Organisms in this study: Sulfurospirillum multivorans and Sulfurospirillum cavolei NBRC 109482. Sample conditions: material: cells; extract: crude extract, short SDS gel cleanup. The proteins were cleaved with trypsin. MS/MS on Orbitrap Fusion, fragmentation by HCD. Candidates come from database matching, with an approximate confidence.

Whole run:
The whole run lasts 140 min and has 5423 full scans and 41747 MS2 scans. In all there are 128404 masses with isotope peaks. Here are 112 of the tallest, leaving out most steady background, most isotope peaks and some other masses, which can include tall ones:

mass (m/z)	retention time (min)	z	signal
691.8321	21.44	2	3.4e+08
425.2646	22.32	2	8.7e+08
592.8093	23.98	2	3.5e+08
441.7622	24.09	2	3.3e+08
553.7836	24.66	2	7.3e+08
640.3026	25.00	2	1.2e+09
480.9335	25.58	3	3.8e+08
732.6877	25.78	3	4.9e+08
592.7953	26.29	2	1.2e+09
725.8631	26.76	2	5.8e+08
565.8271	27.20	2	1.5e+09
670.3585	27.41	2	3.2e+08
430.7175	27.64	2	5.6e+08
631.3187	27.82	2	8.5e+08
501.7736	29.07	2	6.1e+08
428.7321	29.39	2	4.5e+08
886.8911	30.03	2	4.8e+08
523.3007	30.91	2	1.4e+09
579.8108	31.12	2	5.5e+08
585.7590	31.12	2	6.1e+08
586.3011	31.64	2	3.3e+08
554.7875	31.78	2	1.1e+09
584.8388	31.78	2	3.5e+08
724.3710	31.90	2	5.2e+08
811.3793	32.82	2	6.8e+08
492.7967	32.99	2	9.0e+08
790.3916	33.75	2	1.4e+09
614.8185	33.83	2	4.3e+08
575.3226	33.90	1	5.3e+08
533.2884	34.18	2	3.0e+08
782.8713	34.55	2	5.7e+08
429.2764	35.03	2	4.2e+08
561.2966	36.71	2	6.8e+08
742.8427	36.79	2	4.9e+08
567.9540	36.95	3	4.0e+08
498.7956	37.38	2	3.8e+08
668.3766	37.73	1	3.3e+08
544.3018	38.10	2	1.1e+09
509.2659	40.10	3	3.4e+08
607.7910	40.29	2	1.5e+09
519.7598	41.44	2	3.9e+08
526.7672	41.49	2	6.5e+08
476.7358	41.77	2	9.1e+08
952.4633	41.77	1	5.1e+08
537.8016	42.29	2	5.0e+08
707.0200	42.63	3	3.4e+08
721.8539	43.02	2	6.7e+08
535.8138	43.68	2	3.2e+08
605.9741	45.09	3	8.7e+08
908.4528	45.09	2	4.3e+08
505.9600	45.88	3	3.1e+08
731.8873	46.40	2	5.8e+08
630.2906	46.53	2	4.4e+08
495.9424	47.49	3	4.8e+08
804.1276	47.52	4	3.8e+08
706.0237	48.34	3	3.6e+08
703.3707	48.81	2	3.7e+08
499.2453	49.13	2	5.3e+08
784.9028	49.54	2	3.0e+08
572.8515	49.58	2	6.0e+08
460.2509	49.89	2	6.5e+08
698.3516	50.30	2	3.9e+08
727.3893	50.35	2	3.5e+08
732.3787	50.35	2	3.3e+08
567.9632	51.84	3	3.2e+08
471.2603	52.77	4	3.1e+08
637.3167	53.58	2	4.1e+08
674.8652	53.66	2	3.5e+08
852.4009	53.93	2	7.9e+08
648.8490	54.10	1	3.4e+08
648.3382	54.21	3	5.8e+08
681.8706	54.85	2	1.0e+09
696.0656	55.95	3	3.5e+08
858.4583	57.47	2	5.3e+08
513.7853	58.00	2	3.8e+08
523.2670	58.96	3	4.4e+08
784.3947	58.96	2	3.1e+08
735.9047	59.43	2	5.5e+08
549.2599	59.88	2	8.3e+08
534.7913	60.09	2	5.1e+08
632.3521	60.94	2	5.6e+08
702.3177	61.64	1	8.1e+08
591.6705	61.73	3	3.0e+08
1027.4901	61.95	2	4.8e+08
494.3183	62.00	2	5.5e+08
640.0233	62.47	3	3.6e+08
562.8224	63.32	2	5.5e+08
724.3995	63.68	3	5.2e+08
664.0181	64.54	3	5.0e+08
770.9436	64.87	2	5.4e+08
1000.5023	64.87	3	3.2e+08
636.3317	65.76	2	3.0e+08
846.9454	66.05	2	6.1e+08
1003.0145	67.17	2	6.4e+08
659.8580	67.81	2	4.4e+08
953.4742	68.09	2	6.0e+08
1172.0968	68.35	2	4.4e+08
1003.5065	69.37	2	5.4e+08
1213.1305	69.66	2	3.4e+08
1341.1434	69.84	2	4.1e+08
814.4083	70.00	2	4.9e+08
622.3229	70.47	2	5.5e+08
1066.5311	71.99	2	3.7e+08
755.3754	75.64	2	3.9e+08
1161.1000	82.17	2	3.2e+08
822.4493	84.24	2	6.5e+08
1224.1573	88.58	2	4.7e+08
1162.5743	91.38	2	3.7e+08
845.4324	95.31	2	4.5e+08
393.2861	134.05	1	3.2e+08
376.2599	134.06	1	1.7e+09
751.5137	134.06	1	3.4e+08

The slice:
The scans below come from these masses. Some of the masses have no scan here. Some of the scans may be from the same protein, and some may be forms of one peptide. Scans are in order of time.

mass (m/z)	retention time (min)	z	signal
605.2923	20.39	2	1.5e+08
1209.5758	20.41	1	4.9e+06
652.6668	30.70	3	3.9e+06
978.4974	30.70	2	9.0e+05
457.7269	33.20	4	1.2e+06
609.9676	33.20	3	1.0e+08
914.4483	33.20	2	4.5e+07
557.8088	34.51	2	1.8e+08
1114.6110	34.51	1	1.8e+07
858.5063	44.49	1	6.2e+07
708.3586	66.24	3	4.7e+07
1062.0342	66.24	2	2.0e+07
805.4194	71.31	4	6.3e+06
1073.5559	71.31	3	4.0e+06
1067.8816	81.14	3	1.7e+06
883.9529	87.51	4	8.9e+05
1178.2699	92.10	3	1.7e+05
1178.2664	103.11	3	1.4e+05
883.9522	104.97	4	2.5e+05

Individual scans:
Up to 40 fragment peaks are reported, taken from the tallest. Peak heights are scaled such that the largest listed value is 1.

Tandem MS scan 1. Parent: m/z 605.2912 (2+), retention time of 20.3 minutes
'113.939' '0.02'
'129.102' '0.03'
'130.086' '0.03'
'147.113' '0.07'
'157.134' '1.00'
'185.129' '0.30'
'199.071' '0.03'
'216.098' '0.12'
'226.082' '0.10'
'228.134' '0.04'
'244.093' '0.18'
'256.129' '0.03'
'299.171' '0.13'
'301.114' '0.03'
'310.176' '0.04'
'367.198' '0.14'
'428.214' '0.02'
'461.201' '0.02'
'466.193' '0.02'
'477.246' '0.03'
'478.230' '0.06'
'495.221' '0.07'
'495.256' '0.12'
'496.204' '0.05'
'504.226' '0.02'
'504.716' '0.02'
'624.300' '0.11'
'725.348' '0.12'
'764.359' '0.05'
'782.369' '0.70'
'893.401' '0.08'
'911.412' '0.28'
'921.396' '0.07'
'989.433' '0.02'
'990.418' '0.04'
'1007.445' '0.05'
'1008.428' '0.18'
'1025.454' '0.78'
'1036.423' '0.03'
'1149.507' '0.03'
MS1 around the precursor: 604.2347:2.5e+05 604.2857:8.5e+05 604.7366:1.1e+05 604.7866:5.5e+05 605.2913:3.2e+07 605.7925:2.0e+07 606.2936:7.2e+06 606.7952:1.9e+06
Top candidate: AINEGTEQGYK, 99%
Fragment ions: y1-H2O at 129.102, y1-NH3 at 130.086, y1 at 147.113, a2 at 157.134, b2 at 185.129, NE-CO internal at 216.098, NE-H2O internal at 226.082, IN internal at 228.134, NE internal at 244.093, b3 at 299.171, NEG internal at 301.114, y2 at 310.176, y3 at 367.198, b4 at 428.214, y4-H2O at 477.246, y4-NH3 at 478.230, y4 at 495.256, y9-H2O 2+ at 504.226, y9-NH3 2+ at 504.716, y5 at 624.300, y6 at 725.348, y7-H2O at 764.359, y7 at 782.369, y8-H2O at 893.401, y8 at 911.412, y9-H2O at 1007.445, y9-NH3 at 1008.428, y9 at 1025.454

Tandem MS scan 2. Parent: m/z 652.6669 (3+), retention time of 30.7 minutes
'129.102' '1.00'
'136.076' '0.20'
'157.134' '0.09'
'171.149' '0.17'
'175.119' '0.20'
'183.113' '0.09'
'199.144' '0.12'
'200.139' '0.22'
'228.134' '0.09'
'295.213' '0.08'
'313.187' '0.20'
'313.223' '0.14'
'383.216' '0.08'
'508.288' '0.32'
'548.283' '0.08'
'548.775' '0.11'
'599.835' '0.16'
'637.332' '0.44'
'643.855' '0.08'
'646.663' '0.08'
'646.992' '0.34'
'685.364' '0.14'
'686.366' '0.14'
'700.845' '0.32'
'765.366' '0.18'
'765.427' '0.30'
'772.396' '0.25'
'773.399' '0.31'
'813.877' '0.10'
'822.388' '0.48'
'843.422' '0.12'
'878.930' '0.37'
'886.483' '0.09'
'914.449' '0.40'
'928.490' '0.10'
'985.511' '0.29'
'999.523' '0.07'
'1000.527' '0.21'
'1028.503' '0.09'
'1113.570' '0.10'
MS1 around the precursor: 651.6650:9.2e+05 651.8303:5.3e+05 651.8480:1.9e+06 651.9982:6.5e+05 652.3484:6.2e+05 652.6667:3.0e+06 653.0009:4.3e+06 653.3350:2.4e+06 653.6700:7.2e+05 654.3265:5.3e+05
Top candidate: KAINEGTEQGYKEGYLR, 99%
Fragment ions: Y immonium at 136.076, y1 at 175.119, b2-NH3 at 183.113, b2 at 200.139, IN internal at 228.134, b3-H2O at 295.213, b3 at 313.223, y6 2+ at 383.216, y4 at 508.288, y9-H2O 2+ at 548.283, y9-NH3 2+ at 548.775, y5 at 637.332, p-H2O 3+ at 646.663, p-NH3 3+ at 646.992, y12 2+ at 700.845, y13 2+ at 765.366, y6 at 765.427, y14-NH3 2+ at 813.877, y14 2+ at 822.388, b8 at 843.422, y15 2+ at 878.930, y16 2+ at 914.449, y7 at 928.490, y8 at 985.511, b10 at 1028.503, y9 at 1113.570

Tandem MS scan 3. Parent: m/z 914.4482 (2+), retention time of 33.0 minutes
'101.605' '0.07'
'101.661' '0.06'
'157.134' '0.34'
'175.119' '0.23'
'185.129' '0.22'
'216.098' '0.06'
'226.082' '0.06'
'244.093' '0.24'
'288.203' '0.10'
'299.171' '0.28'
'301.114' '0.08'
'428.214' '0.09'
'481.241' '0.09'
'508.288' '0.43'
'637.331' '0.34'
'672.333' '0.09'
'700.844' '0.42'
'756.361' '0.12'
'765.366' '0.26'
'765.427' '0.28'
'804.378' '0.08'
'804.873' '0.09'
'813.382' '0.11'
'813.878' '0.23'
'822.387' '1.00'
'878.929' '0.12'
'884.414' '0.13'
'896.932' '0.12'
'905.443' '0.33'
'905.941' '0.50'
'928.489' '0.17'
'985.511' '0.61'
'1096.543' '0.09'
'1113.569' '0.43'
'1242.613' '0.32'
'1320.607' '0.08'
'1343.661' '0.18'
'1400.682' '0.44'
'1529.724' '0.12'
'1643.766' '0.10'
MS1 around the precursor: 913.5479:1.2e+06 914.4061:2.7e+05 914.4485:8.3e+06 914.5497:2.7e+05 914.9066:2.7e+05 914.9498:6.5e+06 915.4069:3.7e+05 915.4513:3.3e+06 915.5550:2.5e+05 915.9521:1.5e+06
Relative to scan 2, the neutral mass is about 128.10 Da lighter. Shared peaks include scan 2's y6, y7, y8, y9, y12 2+, y13 2+, y14 2+ and y15 2+. Moved by the same mass: that scan's b3 to 185.129 (b2 here).
Top candidate: AINEGTEQGYKEGYLR, 99%
Fragment ions: a2 at 157.134, y1 at 175.119, b2 at 185.129, NE-CO internal at 216.098, NE-H2O internal at 226.082, NE internal at 244.093, y2 at 288.203, b3 at 299.171, NEG internal at 301.114, b4 at 428.214, y4 at 508.288, y5 at 637.331, y11 2+ at 672.333, y12 2+ at 700.844, y13-H2O 2+ at 756.361, y13 2+ at 765.366, y6 at 765.427, y14-H2O 2+ at 813.382, y14-NH3 2+ at 813.878, y14 2+ at 822.387, y15 2+ at 878.929, p-H2O 2+ at 905.443, p-NH3 2+ at 905.941, y7 at 928.489, y8 at 985.511, y9-NH3 at 1096.543, y9 at 1113.569, y10 at 1242.613, b12 at 1320.607, y11 at 1343.661, y12 at 1400.682, y13 at 1529.724, y14 at 1643.766

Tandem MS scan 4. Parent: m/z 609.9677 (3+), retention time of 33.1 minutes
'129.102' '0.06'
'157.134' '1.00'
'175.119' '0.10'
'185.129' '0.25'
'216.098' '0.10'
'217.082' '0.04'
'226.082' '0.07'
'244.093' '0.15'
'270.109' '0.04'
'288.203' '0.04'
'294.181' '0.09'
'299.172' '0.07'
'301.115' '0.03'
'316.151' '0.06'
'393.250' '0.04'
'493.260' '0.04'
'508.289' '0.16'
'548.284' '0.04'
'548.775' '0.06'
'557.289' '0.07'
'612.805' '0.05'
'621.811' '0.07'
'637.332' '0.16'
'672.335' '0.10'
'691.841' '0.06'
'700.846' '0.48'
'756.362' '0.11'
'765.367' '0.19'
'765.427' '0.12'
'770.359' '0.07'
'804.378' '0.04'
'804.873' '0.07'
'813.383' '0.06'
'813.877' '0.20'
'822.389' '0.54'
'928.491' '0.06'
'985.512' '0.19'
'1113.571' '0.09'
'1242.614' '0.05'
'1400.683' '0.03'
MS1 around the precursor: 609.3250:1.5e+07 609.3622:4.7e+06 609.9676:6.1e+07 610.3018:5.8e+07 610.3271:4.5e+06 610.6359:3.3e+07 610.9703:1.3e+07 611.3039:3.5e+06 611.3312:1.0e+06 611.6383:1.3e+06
The same neutral mass as scan 3, at another charge and at about the same time. Recurring here: scan 3's y8, y9, y10, y11 2+, y12, y12 2+, y13 2+ and y14 2+.
Top candidate: AINEGTEQGYKEGYLR, 99%
Fragment ions: a2 at 157.134, y1 at 175.119, b2 at 185.129, NE-CO internal at 216.098, NE-H2O internal at 226.082, NE internal at 244.093, y2 at 288.203, b3 at 299.172, NEG internal at 301.115, y8 2+ at 493.260, y4 at 508.289, y9-H2O 2+ at 548.284, y9-NH3 2+ at 548.775, y9 2+ at 557.289, y10-H2O 2+ at 612.805, y10 2+ at 621.811, y5 at 637.332, y11 2+ at 672.335, y12-H2O 2+ at 691.841, y12 2+ at 700.846, y13-H2O 2+ at 756.362, y13 2+ at 765.367, y6 at 765.427, y14-H2O 2+ at 813.383, y14-NH3 2+ at 813.877, y14 2+ at 822.389, y7 at 928.491, y8 at 985.512, y9 at 1113.571, y10 at 1242.614, y12 at 1400.683

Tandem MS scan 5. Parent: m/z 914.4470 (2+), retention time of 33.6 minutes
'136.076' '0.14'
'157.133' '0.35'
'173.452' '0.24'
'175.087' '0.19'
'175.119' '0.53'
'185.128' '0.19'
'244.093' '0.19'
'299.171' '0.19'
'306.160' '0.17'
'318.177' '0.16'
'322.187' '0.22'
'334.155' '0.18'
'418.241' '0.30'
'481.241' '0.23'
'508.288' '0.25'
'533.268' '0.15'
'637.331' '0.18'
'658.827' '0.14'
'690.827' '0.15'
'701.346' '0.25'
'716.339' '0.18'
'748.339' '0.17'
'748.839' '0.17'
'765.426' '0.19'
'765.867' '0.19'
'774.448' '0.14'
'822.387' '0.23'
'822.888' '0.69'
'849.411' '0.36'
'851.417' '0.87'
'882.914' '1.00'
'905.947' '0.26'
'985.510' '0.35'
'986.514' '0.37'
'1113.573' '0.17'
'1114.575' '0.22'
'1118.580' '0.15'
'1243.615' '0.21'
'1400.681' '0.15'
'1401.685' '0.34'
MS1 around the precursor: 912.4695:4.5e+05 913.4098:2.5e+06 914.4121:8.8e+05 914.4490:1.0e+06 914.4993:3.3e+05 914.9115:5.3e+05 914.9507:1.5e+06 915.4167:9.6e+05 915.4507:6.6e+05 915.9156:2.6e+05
Same neutral mass as scan 4, at another charge and at about the same time. Recurring here: scan 4's y1, y4, y5, y6, y8, y9, y12 and y14 2+.
Top candidate: AINEGTEQGYKEGYLR, 99%
Fragment ions: Y immonium at 136.076, a2 at 157.133, y1 at 175.119, b2 at 185.128, b3 at 299.171, y4 at 508.288, y5 at 637.331, y6 at 765.426, y14 2+ at 822.387, y8 at 985.510, y8 M+1 at 986.514, y9 at 1113.573, y9 M+1 at 1114.575, y12 at 1400.681

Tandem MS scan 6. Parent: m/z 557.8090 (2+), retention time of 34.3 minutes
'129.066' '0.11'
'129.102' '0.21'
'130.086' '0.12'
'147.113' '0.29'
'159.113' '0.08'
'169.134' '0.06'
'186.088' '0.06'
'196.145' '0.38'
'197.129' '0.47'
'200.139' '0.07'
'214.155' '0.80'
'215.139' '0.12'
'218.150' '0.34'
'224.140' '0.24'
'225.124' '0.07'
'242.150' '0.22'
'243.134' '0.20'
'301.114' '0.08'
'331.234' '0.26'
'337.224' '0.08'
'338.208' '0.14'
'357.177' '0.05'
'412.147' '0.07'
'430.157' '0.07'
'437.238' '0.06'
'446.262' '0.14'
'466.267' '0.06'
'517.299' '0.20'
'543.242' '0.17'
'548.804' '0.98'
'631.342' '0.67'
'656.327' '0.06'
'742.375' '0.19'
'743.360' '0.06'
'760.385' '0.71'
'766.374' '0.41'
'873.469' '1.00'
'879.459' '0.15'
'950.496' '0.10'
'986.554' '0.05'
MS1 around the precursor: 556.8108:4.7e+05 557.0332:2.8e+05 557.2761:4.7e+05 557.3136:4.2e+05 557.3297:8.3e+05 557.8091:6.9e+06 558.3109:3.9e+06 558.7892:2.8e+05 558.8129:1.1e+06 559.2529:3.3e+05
Top candidate: QILENADIAK, 99%
Fragment ions: y1-H2O at 129.102, y1-NH3 at 130.086, y1 at 147.113, NA internal at 186.088, y2-H2O at 200.139, a2 at 214.155, LE-CO internal at 215.139, y2 at 218.150, b2-H2O at 224.140, b2-NH3 at 225.124, b2 at 242.150, LE internal at 243.134, NAD internal at 301.114, y3 at 331.234, b3-H2O at 337.224, b3-NH3 at 338.208, LEN internal at 357.177, ENAD internal at 430.157, y8 2+ at 437.238, y4 at 446.262, b4-H2O at 466.267, y5 at 517.299, p-H2O 2+ at 548.804, y6 at 631.342, y7-H2O at 742.375, y7-NH3 at 743.360, y7 at 760.385, b7-H2O at 766.374, y8 at 873.469, b8-H2O at 879.459, b9-H2O at 950.496, y9 at 986.554

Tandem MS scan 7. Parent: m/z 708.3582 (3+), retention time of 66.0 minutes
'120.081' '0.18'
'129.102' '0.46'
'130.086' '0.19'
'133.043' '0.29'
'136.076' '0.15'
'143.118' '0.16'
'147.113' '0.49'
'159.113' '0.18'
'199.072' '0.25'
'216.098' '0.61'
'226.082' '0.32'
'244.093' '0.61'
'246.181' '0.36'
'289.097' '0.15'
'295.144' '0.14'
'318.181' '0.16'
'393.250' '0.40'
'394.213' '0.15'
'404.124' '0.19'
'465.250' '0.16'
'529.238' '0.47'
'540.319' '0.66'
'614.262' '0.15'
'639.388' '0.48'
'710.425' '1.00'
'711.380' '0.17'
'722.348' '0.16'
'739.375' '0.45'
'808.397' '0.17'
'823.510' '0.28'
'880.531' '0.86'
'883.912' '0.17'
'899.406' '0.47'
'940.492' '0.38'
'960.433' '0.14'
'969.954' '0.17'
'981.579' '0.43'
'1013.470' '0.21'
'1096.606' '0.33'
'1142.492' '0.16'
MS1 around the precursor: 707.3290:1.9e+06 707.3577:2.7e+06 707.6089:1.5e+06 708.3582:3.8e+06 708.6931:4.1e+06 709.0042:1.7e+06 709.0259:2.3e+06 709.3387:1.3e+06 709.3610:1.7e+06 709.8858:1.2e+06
Top candidate: NEERPLC[Carbamidomethyl]QDTGLAVFFVK, 99%
Fragment ions: F immonium at 120.081, y1-H2O at 129.102, y1-NH3 at 130.086, C(cam) immonium at 133.043, y1 at 147.113, a2 at 216.098, b2-H2O at 226.082, b2 at 244.093, y2 at 246.181, C[Carbamidomethyl]Q internal at 289.097, FF internal at 295.144, AVF internal at 318.181, y3 at 393.250, VFF internal at 394.213, C[Carbamidomethyl]QD internal at 404.124, AVFF internal at 465.250, b4 at 529.238, y4 at 540.319, PLC[Carbamidomethyl]QD internal at 614.262, y5 at 639.388, y6 at 710.425, a6 at 711.380, b6-NH3 at 722.348, b6 at 739.375, y7 at 823.510, y8 at 880.531, b7 at 899.406, y16 2+ at 940.492, y9 at 981.579, y10 at 1096.606, b9 at 1142.492

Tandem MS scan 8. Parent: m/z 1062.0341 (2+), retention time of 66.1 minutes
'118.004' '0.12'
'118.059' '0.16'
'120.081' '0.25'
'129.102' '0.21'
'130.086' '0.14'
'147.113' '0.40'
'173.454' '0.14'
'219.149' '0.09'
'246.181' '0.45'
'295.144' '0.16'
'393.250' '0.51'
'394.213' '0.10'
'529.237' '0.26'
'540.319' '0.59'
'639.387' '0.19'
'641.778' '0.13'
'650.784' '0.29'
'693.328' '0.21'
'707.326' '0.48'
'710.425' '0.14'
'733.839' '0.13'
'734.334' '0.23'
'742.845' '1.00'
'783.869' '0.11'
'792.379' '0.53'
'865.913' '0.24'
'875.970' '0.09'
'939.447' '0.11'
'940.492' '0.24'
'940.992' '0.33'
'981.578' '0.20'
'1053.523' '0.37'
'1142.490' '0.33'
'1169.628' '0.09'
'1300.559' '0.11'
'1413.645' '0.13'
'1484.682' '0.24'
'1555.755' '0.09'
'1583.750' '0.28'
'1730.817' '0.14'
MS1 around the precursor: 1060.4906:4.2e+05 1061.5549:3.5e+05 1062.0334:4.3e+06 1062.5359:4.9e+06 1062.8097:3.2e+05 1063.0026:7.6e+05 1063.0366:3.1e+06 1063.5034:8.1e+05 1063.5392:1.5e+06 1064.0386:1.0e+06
Same neutral mass as scan 7, in a different charge state and at about the same time. The peaks in common include scan 7's y1, y2, y3, y4, y5, y6, y9 and y16 2+.
Top candidate: NEERPLC[Carbamidomethyl]QDTGLAVFFVK, 99%
Fragment ions: F immonium at 120.081, y1-H2O at 129.102, y1-NH3 at 130.086, y1 at 147.113, y2 at 246.181, FF internal at 295.144, y3 at 393.250, VFF internal at 394.213, b4 at 529.237, y4 at 540.319, y5 at 639.387, b11-H2O 2+ at 641.778, b11 2+ at 650.784, b12 2+ at 707.326, y6 at 710.425, b13-H2O 2+ at 733.839, b13-NH3 2+ at 734.334, b13 2+ at 742.845, b14-NH3 2+ at 783.869, b14 2+ at 792.379, b15 2+ at 865.913, y15 2+ at 875.970, b16 2+ at 939.447, y16 2+ at 940.492, y16 2+ M+1 at 940.992, y9 at 981.578, p-NH3 2+ at 1053.523, b9 at 1142.490, b11 at 1300.559, b12 at 1413.645, b13 at 1484.682, a14 at 1555.755, b14 at 1583.750, b15 at 1730.817

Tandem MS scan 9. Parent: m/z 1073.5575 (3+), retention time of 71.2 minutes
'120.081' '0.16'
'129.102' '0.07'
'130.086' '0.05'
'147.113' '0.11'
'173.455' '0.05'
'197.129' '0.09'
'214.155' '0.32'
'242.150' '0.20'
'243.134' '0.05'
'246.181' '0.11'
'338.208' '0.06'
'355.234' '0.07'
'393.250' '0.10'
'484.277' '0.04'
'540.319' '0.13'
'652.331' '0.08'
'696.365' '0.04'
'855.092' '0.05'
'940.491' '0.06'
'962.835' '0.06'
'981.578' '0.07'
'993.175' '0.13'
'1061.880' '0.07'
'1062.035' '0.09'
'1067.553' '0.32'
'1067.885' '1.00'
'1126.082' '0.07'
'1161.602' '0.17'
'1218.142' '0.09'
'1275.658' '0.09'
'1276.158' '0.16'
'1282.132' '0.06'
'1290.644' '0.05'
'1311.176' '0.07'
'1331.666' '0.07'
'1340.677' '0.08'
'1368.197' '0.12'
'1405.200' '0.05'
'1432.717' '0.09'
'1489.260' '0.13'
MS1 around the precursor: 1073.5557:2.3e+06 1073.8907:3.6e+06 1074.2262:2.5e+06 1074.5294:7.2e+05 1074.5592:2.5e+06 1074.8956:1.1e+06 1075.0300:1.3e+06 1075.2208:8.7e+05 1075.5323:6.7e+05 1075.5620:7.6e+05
Against scan 8, this peptide measures about 1095.60 Da heavier. The peaks in common include that scan's y1, y2, y3, y4, y9 and y16 2+. Moved by the same mass, divided by the ion's charge: scan 8's b13 2+ to 1290.644 (b23 2+ here).
Top candidate: QILENADIAKNEERPLC[Carbamidomethyl]QDTGLAVFFVK, 99%
Fragment ions: F immonium at 120.081, y1-H2O at 129.102, y1-NH3 at 130.086, y1 at 147.113, y3 2+ at 197.129, a2 at 214.155, b2 at 242.150, LE internal at 243.134, y2 at 246.181, b3-NH3 at 338.208, b3 at 355.234, y3 at 393.250, b4 at 484.277, y4 at 540.319, b6-NH3 at 652.331, y16 2+ at 940.491, y9 at 981.578, y26 3+ at 993.175, b18 2+ at 1062.035, p-H2O 3+ at 1067.553, p-NH3 3+ at 1067.885, y19 2+ at 1126.082, y20 2+ at 1161.602, y21 2+ at 1218.142, y22 2+ at 1275.658, y22 2+ M+1 at 1276.158, b23-NH3 2+ at 1282.132, b23 2+ at 1290.644, y23 2+ at 1311.176, b24-NH3 2+ at 1331.666, y24 2+ at 1368.197, b25-NH3 2+ at 1405.200, y25 2+ at 1432.717, y26 2+ at 1489.260

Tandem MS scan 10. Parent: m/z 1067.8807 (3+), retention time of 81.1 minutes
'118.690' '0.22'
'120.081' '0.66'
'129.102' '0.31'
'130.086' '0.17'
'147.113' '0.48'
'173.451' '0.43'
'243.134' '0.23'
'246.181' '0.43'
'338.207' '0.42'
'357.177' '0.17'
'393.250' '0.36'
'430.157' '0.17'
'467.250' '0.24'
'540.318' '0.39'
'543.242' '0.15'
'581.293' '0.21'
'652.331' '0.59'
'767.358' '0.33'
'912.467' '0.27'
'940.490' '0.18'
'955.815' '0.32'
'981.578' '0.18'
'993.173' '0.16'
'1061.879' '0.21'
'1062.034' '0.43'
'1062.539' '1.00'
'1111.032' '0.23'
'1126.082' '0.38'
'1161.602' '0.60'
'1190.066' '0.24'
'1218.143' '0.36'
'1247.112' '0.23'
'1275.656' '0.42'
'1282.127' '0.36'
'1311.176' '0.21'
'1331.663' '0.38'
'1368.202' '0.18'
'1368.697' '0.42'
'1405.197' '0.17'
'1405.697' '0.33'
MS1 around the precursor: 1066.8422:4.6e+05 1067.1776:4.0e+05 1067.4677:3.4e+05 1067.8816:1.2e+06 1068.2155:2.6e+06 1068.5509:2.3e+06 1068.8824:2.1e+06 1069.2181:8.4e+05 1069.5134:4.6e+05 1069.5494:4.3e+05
Against scan 9, the neutral mass is about 17.03 Da lighter. The peaks in common include scan 9's y16 2+, y19 2+, y20 2+, y21 2+, y22 2+, y23 2+, y24 2+ and y26 3+. Shifted by that mass, divided by the ion's charge: that scan's b3 to 338.207, b4 to 467.250, b23 2+ to 1282.127.
Top candidate: [Gln->pyro-Glu]-QILENADIAKNEERPLC[Carbamidomethyl]QDTGLAVFFVK, 99%
Fragment ions: F immonium at 120.081, y1-H2O at 129.102, y1-NH3 at 130.086, y1 at 147.113, LE internal at 243.134, y2 at 246.181, b3 at 338.207, LEN internal at 357.177, y3 at 393.250, ENAD internal at 430.157, b4 at 467.250, y4 at 540.318, b5 at 581.293, b6 at 652.331, b7 at 767.358, y16 2+ at 940.490, y9 at 981.578, y26 3+ at 993.173, p-H2O 3+ at 1061.879, y18 2+ at 1062.034, b10-NH3 at 1062.539, b19 2+ at 1111.032, y19 2+ at 1126.082, y20 2+ at 1161.602, b21 2+ at 1190.066, y21 2+ at 1218.143, y22 2+ at 1275.656, b23 2+ at 1282.127, y23 2+ at 1311.176, b24 2+ at 1331.663, y24 2+ at 1368.202, y24 2+ M+1 at 1368.697, b25 2+ at 1405.197, b25 2+ M+1 at 1405.697

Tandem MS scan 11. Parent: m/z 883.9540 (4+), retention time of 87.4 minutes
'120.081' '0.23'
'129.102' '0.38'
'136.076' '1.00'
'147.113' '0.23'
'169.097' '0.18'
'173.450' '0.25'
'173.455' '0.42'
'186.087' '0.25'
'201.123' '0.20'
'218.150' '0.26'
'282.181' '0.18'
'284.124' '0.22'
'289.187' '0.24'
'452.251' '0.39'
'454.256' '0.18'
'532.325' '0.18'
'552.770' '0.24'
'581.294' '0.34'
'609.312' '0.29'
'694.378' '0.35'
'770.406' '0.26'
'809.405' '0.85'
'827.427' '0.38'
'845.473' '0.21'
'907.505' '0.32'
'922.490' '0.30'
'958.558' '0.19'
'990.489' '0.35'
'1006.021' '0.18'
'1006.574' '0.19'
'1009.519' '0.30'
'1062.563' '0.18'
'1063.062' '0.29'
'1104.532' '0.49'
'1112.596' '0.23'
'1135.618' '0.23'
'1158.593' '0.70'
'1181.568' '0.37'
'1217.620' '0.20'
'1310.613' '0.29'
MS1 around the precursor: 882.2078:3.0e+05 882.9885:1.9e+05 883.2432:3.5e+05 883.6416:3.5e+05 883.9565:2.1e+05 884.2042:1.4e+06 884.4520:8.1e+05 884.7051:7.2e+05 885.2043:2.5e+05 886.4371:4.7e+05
Top candidate: ANLKDEVGYNLPAIIHFDLVEGDSLDIEYAAK, 99%
Fragment ions: F immonium at 120.081, y1-H2O at 129.102, Y immonium at 136.076, y1 at 147.113, PA internal at 169.097, b2 at 186.087, y2-NH3 at 201.123, y2 at 218.150, LPA internal at 282.181, y3 at 289.187, y4 at 452.251, PAIIH internal at 532.325, b10 2+ at 552.770, y5 at 581.294, b11 2+ at 609.312, y6 at 694.378, b7 at 770.406, y7 at 809.405, b8 at 827.427, y8 at 922.490, b9 at 990.489, b18 2+ at 1006.021, y9 at 1009.519, b19 2+ at 1062.563, b19 2+ M+1 at 1063.062, b10 at 1104.532, y21 2+ at 1158.593, y11 at 1181.568, b11 at 1217.620, y12 at 1310.613

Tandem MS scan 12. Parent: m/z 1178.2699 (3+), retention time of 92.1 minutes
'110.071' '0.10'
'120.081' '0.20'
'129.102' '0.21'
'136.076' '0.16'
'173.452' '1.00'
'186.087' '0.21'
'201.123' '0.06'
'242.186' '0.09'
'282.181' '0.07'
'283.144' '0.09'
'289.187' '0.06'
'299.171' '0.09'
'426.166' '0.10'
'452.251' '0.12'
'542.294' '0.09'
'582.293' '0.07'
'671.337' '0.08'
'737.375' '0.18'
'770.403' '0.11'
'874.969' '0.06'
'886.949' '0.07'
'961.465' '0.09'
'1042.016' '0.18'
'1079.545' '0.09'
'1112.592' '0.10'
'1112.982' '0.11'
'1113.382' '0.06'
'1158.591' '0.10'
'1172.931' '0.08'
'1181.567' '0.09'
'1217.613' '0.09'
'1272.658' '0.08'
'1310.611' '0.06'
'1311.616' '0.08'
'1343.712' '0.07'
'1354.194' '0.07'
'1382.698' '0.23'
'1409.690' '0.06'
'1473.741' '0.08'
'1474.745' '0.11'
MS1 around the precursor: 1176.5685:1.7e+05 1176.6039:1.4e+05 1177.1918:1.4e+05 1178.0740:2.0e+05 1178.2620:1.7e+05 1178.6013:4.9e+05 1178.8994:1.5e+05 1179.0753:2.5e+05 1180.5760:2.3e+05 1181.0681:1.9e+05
The same neutral mass as scan 11, at another charge, but 5 min later. Recurring here: that scan's b2, b7, b11, y3, y4, y11, y12 and y21 2+.
Top candidate: ANLKDEVGYNLPAIIHFDLVEGDSLDIEYAAK, 90%
Fragment ions: H immonium at 110.071, F immonium at 120.081, y1-H2O at 129.102, Y immonium at 136.076, b2 at 186.087, y2-NH3 at 201.123, LPA internal at 282.181, y3 at 289.187, b3 at 299.171, y4 at 452.251, b5 at 542.294, b6 at 671.337, b7 at 770.403, b16 2+ at 874.969, y17 2+ at 961.465, y21 2+ at 1158.591, y11 at 1181.567, b11 at 1217.613, y12 at 1310.611, y12 M+1 at 1311.616, b25-NH3 2+ at 1354.194, y13 at 1409.690

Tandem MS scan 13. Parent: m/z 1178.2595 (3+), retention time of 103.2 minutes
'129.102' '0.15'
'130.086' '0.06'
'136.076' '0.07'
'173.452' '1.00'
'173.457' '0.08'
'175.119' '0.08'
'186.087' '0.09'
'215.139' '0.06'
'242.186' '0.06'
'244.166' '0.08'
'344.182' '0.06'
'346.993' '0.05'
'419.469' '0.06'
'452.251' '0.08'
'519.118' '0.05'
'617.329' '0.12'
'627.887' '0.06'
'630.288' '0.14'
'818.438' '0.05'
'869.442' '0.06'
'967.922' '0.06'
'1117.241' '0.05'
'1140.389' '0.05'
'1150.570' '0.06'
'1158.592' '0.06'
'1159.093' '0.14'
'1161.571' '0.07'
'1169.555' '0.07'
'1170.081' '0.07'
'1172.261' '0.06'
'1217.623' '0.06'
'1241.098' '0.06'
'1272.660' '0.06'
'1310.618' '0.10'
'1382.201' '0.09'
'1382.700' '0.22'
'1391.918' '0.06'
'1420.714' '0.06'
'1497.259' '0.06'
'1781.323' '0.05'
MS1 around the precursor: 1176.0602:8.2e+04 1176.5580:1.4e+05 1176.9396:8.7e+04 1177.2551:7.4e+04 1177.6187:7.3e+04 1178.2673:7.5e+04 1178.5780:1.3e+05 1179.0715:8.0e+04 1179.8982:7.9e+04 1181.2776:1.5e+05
Same neutral mass as scan 11, in a different charge state, but 16 min later. The peaks in common include scan 11's b2, b11, y4, y12 and y21 2+.
Top candidate: ANLKDEVGYNLPAIIHFDLVEGDSLDIEYAAK, 60%
Fragment ions: y1-H2O at 129.102, y1-NH3 at 130.086, Y immonium at 136.076, b2 at 186.087, y4 at 452.251, y21 2+ at 1158.592, y21 2+ M+1 at 1159.093, p-H2O 3+ at 1172.261, b11 at 1217.623, y12 at 1310.618, y25 2+ at 1382.201, y25 2+ M+1 at 1382.700

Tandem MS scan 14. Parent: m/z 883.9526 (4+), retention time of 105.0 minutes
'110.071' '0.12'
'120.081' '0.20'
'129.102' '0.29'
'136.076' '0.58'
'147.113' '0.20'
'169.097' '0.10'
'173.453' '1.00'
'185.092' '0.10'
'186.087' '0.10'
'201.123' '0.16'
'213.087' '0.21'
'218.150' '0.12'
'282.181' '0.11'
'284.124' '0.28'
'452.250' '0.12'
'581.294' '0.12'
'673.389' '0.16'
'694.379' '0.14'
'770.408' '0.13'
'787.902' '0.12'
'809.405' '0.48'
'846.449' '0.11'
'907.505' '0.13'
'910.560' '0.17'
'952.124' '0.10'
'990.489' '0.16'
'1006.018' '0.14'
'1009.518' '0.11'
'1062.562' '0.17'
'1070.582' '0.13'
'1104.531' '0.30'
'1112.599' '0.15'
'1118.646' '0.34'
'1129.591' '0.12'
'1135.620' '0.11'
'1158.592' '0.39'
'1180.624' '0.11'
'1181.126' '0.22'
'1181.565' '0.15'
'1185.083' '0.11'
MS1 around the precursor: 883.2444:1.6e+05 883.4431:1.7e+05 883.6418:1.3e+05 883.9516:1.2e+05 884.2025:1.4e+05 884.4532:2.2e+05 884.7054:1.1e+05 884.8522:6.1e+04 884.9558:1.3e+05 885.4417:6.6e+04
The same precursor as scan 11, but 18 min later. The peaks in common include scan 11's y2, y4, y5, y6, y7, y9, y11 and y21 2+.
Top candidate: ANLKDEVGYNLPAIIHFDLVEGDSLDIEYAAK, 90%
Fragment ions: H immonium at 110.071, F immonium at 120.081, y1-H2O at 129.102, Y immonium at 136.076, y1 at 147.113, PA internal at 169.097, b2 at 186.087, y2-NH3 at 201.123, y2 at 218.150, LPA internal at 282.181, y4 at 452.250, y5 at 581.294, y6 at 694.379, b7 at 770.408, y7 at 809.405, b9 at 990.489, b18 2+ at 1006.018, y9 at 1009.518, b19 2+ at 1062.562, b10 at 1104.531, y21 2+ at 1158.592, y11 at 1181.565

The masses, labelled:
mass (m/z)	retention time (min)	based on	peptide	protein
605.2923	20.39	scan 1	AINEGTEQGYK	Fumarate hydratase class I / tartrate dehydratase, alpha subunit (A0AA86ANP5)
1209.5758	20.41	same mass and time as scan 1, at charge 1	AINEGTEQGYK	Fumarate hydratase class I / tartrate dehydratase, alpha subunit (A0AA86ANP5)
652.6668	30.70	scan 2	KAINEGTEQGYKEGYLR	Fumarate hydratase class I / tartrate dehydratase, alpha subunit (A0AA86ANP5)
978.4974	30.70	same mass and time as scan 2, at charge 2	KAINEGTEQGYKEGYLR	Fumarate hydratase class I / tartrate dehydratase, alpha subunit (A0AA86ANP5)
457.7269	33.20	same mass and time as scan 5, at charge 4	AINEGTEQGYKEGYLR	Fumarate hydratase class I / tartrate dehydratase, alpha subunit (A0AA86ANP5)
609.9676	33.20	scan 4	AINEGTEQGYKEGYLR	Fumarate hydratase class I / tartrate dehydratase, alpha subunit (A0AA86ANP5)
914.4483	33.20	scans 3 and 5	AINEGTEQGYKEGYLR	Fumarate hydratase class I / tartrate dehydratase, alpha subunit (A0AA86ANP5)
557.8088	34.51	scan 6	QILENADIAK	Fumarate hydratase class I / tartrate dehydratase, alpha subunit (A0AA86ANP5)
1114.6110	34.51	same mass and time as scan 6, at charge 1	QILENADIAK	Fumarate hydratase class I / tartrate dehydratase, alpha subunit (A0AA86ANP5)
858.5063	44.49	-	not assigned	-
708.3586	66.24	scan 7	NEERPLC[Carbamidomethyl]QDTGLAVFFVK	Fumarate hydratase class I / tartrate dehydratase, alpha subunit (A0AA86ANP5)
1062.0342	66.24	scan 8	NEERPLC[Carbamidomethyl]QDTGLAVFFVK	Fumarate hydratase class I / tartrate dehydratase, alpha subunit (A0AA86ANP5)
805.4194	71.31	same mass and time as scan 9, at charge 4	QILENADIAKNEERPLC[Carbamidomethyl]QDTGLAVFFVK	Fumarate hydratase class I / tartrate dehydratase, alpha subunit (A0AA86ANP5)
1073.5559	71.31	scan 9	QILENADIAKNEERPLC[Carbamidomethyl]QDTGLAVFFVK	Fumarate hydratase class I / tartrate dehydratase, alpha subunit (A0AA86ANP5)
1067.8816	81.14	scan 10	[Gln->pyro-Glu]-QILENADIAKNEERPLC[Carbamidomethyl]QDTGLAVFFVK	Fumarate hydratase class I / tartrate dehydratase, alpha subunit (A0AA86ANP5)
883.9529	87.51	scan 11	ANLKDEVGYNLPAIIHFDLVEGDSLDIEYAAK	Fumarate hydratase class I / tartrate dehydratase, alpha subunit (A0AA86ANP5)
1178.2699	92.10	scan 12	ANLKDEVGYNLPAIIHFDLVEGDSLDIEYAAK	Fumarate hydratase class I / tartrate dehydratase, alpha subunit (A0AA86ANP5)
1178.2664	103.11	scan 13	ANLKDEVGYNLPAIIHFDLVEGDSLDIEYAAK (uncertain)	Fumarate hydratase class I / tartrate dehydratase, alpha subunit (A0AA86ANP5), if the peptide is right
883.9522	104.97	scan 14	ANLKDEVGYNLPAIIHFDLVEGDSLDIEYAAK	Fumarate hydratase class I / tartrate dehydratase, alpha subunit (A0AA86ANP5)

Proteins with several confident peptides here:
- Scans 1, 2, 3, 4, 5, 6, 7, 8, 9, 10, 11, 12 and 14: 7 peptides of Fumarate hydratase class I / tartrate dehydratase, alpha subunit (SMUL_1680, A0AA86ANP5). These scans cover residues 50-77, 91-107 and 117-148 of its 283 residues. Scan 13 may belong here too.